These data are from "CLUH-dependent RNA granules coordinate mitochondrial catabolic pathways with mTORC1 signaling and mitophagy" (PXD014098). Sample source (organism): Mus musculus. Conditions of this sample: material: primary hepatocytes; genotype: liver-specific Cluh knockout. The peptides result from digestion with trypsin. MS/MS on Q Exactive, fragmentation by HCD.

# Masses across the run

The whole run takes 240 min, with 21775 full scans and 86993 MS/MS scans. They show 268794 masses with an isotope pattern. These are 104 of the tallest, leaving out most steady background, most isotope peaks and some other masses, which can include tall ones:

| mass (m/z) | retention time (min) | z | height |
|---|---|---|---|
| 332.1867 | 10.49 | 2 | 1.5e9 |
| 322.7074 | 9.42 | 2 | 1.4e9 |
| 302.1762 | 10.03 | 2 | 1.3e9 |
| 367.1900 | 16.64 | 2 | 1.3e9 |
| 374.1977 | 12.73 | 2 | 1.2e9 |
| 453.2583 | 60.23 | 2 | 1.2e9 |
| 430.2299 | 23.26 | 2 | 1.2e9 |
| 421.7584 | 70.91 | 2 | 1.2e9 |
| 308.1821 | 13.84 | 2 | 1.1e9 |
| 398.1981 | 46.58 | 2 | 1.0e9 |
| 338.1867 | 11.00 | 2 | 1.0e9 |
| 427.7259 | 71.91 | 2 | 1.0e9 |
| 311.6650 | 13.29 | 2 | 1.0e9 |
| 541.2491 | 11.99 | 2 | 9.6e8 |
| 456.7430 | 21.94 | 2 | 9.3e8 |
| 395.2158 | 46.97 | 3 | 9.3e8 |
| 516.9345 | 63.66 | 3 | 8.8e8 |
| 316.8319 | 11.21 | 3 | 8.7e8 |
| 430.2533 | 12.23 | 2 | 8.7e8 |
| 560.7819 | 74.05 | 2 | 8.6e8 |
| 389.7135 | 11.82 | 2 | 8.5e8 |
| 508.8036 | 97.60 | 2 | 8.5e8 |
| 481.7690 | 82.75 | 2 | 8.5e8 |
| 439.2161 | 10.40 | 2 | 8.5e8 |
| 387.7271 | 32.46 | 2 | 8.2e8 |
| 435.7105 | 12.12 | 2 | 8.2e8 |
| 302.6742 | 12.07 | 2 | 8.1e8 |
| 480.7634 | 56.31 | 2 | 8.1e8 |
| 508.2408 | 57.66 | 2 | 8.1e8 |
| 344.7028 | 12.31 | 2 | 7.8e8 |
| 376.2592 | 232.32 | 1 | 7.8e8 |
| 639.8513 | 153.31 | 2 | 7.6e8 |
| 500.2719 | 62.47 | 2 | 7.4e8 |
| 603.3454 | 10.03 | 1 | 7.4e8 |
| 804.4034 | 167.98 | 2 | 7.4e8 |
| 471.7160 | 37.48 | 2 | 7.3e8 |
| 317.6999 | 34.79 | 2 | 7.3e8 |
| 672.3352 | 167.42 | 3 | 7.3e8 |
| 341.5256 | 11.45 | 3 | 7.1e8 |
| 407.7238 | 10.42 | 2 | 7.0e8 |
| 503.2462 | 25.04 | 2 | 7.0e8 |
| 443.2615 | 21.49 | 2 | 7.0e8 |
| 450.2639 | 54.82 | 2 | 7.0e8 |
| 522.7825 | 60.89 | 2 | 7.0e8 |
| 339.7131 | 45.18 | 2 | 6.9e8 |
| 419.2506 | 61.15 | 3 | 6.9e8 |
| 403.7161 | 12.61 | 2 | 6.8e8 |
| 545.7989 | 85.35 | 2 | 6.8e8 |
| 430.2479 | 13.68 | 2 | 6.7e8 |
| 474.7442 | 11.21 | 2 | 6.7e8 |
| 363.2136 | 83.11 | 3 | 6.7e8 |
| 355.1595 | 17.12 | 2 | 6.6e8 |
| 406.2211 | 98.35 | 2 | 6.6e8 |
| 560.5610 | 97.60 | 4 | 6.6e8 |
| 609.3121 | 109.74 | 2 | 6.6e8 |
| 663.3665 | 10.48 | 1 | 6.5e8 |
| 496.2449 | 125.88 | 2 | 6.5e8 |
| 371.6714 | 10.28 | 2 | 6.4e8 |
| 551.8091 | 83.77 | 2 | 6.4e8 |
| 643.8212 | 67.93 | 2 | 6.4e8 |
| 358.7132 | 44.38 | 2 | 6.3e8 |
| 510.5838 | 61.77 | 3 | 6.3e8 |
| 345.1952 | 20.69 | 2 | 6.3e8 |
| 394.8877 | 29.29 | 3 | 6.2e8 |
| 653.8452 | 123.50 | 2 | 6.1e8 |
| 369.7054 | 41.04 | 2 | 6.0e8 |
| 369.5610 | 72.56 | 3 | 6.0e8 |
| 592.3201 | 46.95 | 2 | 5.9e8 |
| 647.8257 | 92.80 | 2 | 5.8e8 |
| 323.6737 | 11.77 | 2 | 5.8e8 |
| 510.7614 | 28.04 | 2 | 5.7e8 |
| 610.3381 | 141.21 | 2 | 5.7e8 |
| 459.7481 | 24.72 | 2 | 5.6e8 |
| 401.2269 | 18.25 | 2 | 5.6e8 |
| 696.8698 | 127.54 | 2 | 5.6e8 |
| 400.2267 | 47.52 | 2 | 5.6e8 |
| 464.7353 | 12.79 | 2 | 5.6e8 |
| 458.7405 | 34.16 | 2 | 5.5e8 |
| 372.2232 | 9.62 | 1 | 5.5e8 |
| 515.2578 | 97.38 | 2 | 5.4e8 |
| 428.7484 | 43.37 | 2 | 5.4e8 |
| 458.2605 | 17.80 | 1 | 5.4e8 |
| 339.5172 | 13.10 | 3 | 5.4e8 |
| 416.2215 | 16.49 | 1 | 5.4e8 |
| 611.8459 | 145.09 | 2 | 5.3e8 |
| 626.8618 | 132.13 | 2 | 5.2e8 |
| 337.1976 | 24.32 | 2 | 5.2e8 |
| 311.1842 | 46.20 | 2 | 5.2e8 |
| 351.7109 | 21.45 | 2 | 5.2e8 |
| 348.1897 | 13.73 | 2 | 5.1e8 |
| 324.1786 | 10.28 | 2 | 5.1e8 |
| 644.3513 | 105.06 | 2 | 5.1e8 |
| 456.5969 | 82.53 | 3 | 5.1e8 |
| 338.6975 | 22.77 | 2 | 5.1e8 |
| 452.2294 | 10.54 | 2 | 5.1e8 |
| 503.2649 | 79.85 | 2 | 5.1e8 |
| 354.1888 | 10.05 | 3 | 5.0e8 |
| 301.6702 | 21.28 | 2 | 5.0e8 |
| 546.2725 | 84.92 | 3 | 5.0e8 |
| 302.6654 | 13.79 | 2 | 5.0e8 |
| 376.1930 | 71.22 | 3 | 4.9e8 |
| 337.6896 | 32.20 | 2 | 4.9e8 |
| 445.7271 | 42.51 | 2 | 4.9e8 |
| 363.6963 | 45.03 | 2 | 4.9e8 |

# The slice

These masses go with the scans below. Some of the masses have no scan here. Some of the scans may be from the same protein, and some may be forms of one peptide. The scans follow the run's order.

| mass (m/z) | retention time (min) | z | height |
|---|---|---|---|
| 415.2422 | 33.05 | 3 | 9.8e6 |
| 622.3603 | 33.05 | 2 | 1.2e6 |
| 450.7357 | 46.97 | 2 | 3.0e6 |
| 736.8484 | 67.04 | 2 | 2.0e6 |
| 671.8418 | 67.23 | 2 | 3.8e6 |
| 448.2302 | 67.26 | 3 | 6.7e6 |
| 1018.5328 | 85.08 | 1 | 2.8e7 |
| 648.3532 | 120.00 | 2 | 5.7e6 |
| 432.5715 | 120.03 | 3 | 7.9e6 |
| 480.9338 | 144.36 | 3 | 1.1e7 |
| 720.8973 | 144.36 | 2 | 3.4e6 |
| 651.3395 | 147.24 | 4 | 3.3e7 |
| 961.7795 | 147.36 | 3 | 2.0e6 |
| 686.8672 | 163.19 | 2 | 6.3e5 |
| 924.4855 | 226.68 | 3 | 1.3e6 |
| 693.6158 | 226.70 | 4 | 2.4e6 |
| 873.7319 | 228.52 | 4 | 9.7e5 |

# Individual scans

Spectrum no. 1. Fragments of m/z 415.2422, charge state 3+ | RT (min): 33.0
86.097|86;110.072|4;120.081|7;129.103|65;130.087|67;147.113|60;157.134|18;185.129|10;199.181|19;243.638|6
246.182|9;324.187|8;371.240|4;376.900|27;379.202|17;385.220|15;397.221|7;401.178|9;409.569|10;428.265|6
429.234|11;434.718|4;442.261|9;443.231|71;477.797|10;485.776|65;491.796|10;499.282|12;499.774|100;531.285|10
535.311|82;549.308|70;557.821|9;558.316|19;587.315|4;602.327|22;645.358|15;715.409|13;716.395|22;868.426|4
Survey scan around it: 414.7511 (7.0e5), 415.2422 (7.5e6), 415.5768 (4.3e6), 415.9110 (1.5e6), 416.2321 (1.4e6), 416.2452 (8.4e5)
Peak annotations:
147.11  y1
246.18  y2
376.90  y9+++
401.18  b3
379.20  b6++
443.23  b7++
499.77  b8++
549.31  b9++
129.10  y1-H2O
130.09  y1-NH3
868.43  b7-NH3
434.72  b7-NH3++
409.57  prec-NH3+++
86.10  L/I immonium
Proposed peptide: DREISRQIVK 0.99

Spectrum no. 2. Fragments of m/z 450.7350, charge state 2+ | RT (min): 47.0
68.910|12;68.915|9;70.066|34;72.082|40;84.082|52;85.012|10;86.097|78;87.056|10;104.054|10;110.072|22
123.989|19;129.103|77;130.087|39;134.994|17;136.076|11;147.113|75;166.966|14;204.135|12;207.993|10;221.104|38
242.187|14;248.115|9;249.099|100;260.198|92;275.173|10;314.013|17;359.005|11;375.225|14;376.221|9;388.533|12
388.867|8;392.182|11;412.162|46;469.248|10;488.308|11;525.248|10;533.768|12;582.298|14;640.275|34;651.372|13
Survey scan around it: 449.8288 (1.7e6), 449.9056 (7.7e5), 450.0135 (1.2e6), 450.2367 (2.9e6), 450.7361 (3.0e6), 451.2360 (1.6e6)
Peak annotations: none
Proposed peptide: unidentified

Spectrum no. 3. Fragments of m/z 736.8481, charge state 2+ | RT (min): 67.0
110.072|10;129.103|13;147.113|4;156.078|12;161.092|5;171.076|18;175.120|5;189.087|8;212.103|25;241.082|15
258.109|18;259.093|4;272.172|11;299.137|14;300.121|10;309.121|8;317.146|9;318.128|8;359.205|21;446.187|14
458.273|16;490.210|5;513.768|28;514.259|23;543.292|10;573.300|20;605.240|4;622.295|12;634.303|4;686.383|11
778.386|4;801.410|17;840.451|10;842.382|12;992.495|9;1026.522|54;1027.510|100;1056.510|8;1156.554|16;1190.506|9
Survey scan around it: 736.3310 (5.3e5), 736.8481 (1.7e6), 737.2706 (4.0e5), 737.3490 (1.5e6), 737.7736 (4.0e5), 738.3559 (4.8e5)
Peak annotations:
175.12  y1
272.17  y2
359.21  y3
458.27  y4
573.30  y5
686.38  y6
801.41  y7
1027.51  y9
514.26  y9++
1156.55  y10
189.09  b2
317.15  b3
446.19  b4
634.30  y11-NH3++
171.08  b2-H2O
299.14  b3-H2O
300.12  b3-NH3
161.09  a2
258.11  int. QE
Proposed peptide: STQEPQ(deam)DIDVSPR 0.95

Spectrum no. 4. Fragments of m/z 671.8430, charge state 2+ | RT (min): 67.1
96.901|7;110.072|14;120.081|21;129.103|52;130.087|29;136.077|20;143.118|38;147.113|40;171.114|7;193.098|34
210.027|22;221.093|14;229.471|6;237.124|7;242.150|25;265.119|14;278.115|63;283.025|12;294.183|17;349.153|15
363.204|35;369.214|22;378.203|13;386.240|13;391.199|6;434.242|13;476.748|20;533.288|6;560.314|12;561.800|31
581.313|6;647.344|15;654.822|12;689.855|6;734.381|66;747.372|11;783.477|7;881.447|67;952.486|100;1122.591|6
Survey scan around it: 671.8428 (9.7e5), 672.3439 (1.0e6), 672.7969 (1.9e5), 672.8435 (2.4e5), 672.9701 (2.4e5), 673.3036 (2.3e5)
Peak annotations:
147.11  y1
560.31  y5
647.34  y6
734.38  y7
881.45  y8
952.49  y9
476.75  y9++
533.29  y10++
1122.59  y11
561.80  y11++
221.09  b2
278.12  b3
391.20  b4
129.10  y1-H2O
130.09  y1-NH3
193.10  a2
363.20  a4
143.12  int. GI-CO
171.11  int. GI
242.15  int. GIA
120.08  F immonium
136.08  Y immonium
Proposed peptide: GYGIAFSSGERAK 0.99

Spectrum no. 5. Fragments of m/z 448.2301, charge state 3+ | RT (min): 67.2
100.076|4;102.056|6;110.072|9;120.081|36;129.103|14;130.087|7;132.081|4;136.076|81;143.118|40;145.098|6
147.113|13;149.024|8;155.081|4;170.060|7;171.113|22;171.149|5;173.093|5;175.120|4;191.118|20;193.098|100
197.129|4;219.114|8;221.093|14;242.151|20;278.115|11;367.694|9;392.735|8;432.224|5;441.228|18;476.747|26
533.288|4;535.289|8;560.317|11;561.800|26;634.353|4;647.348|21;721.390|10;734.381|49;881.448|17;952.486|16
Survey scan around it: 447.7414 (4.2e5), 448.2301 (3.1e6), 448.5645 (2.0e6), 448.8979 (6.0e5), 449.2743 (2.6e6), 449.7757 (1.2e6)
The same neutral mass as scan 4, in a different charge state and at about the same time. Shared peaks include scan 4's y5, y6, y7, y8, y9, y9++, y10++ and y11++.
Peak annotations:
147.11  y1
560.32  y5
647.35  y6
734.38  y7
367.69  y7++
881.45  y8
441.23  y8++
952.49  y9
476.75  y9++
533.29  y10++
561.80  y11++
221.09  b2
278.12  b3
129.10  y1-H2O
130.09  y1-NH3
432.22  y8-H2O++
193.10  a2
143.12  int. GI-CO
171.11  int. GI
191.12  int. AF-CO
219.11  int. AF
242.15  int. GIA
102.06  E immonium
120.08  F immonium
136.08  Y immonium
Proposed peptide: GYGIAFSSGERAK 0.99

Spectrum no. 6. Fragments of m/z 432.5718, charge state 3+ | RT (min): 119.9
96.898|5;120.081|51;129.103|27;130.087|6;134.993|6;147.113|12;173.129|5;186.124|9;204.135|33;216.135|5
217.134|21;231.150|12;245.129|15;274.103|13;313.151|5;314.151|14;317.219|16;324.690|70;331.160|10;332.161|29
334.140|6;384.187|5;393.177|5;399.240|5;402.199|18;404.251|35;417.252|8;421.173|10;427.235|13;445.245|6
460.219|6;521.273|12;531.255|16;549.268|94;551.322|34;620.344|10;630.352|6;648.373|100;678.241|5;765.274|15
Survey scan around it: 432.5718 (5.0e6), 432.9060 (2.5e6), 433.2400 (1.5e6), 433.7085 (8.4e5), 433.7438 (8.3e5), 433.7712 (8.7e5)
Peak annotations:
147.11  y1
204.14  y2
317.22  y3
404.25  y4
551.32  y5
648.37  y6
324.69  y6++
216.14  b2
331.16  b3
402.20  b4
549.27  b5
129.10  y1-H2O
130.09  y1-NH3
186.12  y2-H2O
313.15  b3-H2O
384.19  b4-H2O
531.26  b5-H2O
521.27  a5
217.13  int. PF-CO
245.13  int. PF
274.10  int. SDA
314.15  int. PFS-H2O
332.16  int. PFS
334.14  int. DAF
421.17  int. SDAF
445.25  int. PFSI
120.08  F immonium
Proposed peptide: KSDAFVPFSIGK 0.99

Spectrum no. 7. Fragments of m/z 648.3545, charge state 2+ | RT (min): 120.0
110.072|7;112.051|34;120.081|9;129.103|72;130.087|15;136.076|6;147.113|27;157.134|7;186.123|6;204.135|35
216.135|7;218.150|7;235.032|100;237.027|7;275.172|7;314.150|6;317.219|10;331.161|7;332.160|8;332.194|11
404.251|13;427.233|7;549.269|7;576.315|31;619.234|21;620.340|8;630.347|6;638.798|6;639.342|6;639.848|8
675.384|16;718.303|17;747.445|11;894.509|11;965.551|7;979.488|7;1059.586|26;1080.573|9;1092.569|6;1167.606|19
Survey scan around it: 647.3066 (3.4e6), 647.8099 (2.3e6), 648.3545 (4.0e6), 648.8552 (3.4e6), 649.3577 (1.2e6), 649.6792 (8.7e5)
Same neutral mass as scan 6, in a different charge state and at about the same time. Recurring here: scan 6's b2, b3, b5, y1, y2, y3 and y4.
Peak annotations:
147.11  y1
204.14  y2
317.22  y3
404.25  y4
747.45  y7
894.51  y8
965.55  y9
1080.57  y10
1167.61  y11
216.14  b2
331.16  b3
549.27  b5
979.49  b9
1092.57  b10
129.10  y1-H2O
130.09  y1-NH3
186.12  y2-H2O
314.15  int. PFS-H2O
332.16  int. PFS
120.08  F immonium
Proposed peptide: KSDAFVPFSIGK 0.99

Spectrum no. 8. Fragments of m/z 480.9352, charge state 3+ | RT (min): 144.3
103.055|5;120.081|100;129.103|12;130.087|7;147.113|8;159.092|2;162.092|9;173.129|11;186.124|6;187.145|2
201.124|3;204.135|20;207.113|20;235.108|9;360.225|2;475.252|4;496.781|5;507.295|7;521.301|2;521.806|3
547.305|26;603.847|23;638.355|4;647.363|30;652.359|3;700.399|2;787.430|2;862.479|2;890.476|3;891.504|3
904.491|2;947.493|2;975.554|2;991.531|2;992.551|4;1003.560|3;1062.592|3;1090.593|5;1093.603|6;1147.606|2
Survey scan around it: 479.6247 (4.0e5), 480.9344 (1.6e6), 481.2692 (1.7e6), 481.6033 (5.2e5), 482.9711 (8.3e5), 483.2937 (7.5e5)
Peak annotations:
147.11  y1
204.14  y2
360.23  y4
507.30  y5
891.50  y8
992.55  y9
496.78  y9++
1093.60  y10
547.31  y10++
603.85  y11++
647.36  y12++
235.11  b2
129.10  y1-H2O
130.09  y1-NH3
186.12  y2-H2O
638.36  y12-H2O++
207.11  a2
173.13  int. SI-CO
201.12  int. SI
120.08  F immonium
Proposed peptide: FSITTLRDFGVGK 0.99

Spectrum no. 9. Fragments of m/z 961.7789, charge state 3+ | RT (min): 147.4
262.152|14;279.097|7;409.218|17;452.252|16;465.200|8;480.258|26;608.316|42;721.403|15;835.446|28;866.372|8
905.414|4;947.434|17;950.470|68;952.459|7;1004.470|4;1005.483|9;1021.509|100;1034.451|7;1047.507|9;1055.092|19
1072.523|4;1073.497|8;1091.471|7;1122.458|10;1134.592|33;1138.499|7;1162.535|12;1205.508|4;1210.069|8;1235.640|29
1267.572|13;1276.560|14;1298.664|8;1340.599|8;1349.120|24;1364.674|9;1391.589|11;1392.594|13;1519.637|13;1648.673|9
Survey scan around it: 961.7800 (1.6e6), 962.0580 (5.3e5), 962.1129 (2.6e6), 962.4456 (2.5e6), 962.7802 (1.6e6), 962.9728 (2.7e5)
Peak annotations:
262.15  y2
409.22  y3
480.26  y4
608.32  y5
721.40  y6
835.45  y7
950.47  y8
1021.51  y9
1134.59  y10
1235.64  y11
1364.67  y12
1210.07  y21++
1267.57  y22++
1349.12  y23++
465.20  b4
947.43  b7
1034.45  b8
1091.47  b9
1162.54  b10
1276.56  b11
1391.59  b12
1519.64  b13
1648.67  b14
1138.50  b20++
1004.47  y9-NH3
1340.60  y23-NH3++
866.37  b15-H2O++
279.10  int. YD
1392.59  b12 iso1
Proposed peptide: SVYDYYRSGANDQETLADNIQAFSR 0.99

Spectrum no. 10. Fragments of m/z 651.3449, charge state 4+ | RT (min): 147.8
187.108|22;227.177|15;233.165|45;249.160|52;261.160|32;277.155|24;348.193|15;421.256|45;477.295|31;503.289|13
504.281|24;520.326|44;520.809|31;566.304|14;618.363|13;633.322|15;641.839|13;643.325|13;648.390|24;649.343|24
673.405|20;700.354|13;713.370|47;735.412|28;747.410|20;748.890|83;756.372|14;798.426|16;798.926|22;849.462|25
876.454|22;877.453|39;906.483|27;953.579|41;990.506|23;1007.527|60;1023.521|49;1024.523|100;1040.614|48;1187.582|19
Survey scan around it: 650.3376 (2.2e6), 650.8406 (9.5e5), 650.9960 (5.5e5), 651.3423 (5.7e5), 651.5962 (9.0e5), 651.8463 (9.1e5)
Peak annotations:
421.26  y3
520.33  y4
648.39  y5
735.41  y6
849.46  y7
906.48  y8
1007.53  y9
649.34  b12++
713.37  b13++
748.89  b14++
798.43  b15++
566.30  b16+++
877.45  b17++
990.51  y9-NH3
187.11  a2
798.93  b15++ iso1
Proposed peptide: DVDKGELAAREIQAVTGNSQVFVR 0.90

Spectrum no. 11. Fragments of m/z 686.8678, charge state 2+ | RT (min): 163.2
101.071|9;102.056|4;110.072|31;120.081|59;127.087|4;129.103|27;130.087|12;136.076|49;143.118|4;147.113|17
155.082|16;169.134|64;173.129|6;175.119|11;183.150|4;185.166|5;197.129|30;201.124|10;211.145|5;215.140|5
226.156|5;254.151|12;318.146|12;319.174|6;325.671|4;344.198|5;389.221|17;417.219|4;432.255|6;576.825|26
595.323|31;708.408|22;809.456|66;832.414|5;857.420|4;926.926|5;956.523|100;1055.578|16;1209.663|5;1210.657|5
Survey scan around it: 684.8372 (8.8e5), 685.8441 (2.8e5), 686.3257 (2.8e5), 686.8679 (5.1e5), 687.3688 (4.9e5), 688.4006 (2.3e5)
Peak annotations:
175.12  y1
319.17  y3
432.26  y4
595.32  y5
708.41  y6
809.46  y7
956.52  y8
1055.58  y9
576.83  y10++
1209.66  y11
318.15  b3
417.22  b4
389.22  a4
127.09  int. GP-CO
155.08  int. GP
169.13  int. PV-CO
197.13  int. PV
215.14  int. TI
254.15  int. GPV
344.20  int. PVF
120.08  F immonium
136.08  Y immonium
1210.66  y11 iso1
Proposed peptide: YGPVFTIYLGSR 0.50; else YGPVFTLYLGSR 0.50
The I/L forms fit the peaks equally well.

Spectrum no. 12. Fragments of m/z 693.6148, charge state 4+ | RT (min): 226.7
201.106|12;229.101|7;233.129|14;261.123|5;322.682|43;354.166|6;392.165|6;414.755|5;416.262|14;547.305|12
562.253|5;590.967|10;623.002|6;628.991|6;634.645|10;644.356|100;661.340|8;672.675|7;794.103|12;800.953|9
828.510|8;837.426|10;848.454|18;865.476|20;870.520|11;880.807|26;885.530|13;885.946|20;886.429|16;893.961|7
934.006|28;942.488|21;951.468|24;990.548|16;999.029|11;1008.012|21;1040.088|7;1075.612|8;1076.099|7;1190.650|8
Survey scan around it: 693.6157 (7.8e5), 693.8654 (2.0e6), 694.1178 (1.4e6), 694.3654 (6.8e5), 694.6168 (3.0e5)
Peak annotations:
416.26  y4
547.31  y5
644.36  y6
322.68  y6++
870.52  y8
800.95  y14++
865.48  y15++
934.01  y16++
623.00  y16+++
990.55  y17++
1040.09  y18++
1075.61  y19++
1190.65  y21++
794.10  y21+++
848.45  y22+++
880.81  y23+++
229.10  b2
392.17  b3
893.96  b15++
951.47  b16++
634.65  b16+++
1008.01  b17++
201.11  a2
233.13  int. PY-CO
261.12  int. PY
562.25  int. PYTEA
Proposed peptide: MPYTEAVIHEIQRFADLIPMGLAR 0.99

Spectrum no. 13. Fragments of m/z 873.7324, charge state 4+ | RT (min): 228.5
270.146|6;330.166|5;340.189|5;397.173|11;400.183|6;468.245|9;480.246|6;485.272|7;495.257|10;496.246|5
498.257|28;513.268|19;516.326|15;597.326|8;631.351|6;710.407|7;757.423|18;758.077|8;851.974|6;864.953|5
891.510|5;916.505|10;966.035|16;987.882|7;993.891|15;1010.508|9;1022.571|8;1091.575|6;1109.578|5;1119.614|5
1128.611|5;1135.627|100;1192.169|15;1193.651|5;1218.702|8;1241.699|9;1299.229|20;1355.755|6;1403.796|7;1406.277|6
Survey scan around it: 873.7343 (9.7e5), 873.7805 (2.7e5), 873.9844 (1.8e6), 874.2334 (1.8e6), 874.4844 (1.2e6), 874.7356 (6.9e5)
Peak annotations:
516.33  y5
631.35  y6
891.51  y8
1119.61  y10
1218.70  y11
1403.80  y13
851.97  y16++
916.51  y17++
966.04  y18++
1022.57  y19++
1135.63  y21++
757.42  y21+++
1192.17  y22++
1241.70  y23++
1299.23  y24++
1355.76  y25++
1406.28  y26++
993.89  y28+++
513.27  b5
1010.51  b10
1109.58  b11
397.17  b4-NH3
495.26  b5-H2O
496.25  b5-NH3
1091.58  b11-H2O
1128.61  b22-H2O++
485.27  a5
270.15  int. PAT
330.17  int. TID
340.19  int. LPE
498.26  int. PATID
597.33  int. PATIDV
Proposed peptide: QLDGVPATIDVLPEIVEAVEGKVEVFLDGGVRK 0.99

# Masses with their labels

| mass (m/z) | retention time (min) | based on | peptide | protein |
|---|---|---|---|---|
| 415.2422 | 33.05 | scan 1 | DREISRQIVK | Hao1 |
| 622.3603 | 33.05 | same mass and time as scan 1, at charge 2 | DREISRQIVK | Hao1 |
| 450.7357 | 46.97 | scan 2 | unassigned | - |
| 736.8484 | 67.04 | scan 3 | STQEPQ(deam)DIDVSPR | Cyp2a4 |
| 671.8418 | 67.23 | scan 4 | GYGIAFSSGERAK | Cyp2a4 |
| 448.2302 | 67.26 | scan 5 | GYGIAFSSGERAK | Cyp2a4 |
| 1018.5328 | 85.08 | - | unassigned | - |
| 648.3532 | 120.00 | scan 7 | KSDAFVPFSIGK | Cyp2a4 |
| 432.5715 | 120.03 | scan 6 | KSDAFVPFSIGK | Cyp2a4 |
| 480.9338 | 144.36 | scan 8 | FSITTLRDFGVGK | Cyp2a4 |
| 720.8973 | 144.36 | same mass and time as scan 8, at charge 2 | FSITTLRDFGVGK | Cyp2a4 |
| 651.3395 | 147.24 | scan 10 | DVDKGELAAREIQAVTGNSQVFVR | Rdh11 |
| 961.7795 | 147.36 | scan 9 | SVYDYYRSGANDQETLADNIQAFSR | Hao1 |
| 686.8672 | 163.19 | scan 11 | YGPVFTIYLGSR (I or L uncertain) | Cyp2a4 (or a close relative) |
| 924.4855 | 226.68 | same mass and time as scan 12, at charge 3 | MPYTEAVIHEIQRFADLIPMGLAR | Cyp2a4 |
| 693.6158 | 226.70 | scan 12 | MPYTEAVIHEIQRFADLIPMGLAR | Cyp2a4 |
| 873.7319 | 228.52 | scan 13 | QLDGVPATIDVLPEIVEAVEGKVEVFLDGGVRK | Hao1 |

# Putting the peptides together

- Scans 1, 9 and 13: 3 peptides of 2-Hydroxyacid oxidase 1 (Hao1, Q9WU19). These scans cover residues 22-46, 136-145 and 264-296 of its 370 residues.
- Scans 3, 4, 5, 6, 7, 8, 11 and 12: 6 peptides of Cytochrome P450 2A4 (Cyp2a4, P15392). These scans cover residues 65-76, 113-125, 130-142, 349-372, 425-436 and 464-476 of its 494 residues. 1 of the peptides could also come from a close relative.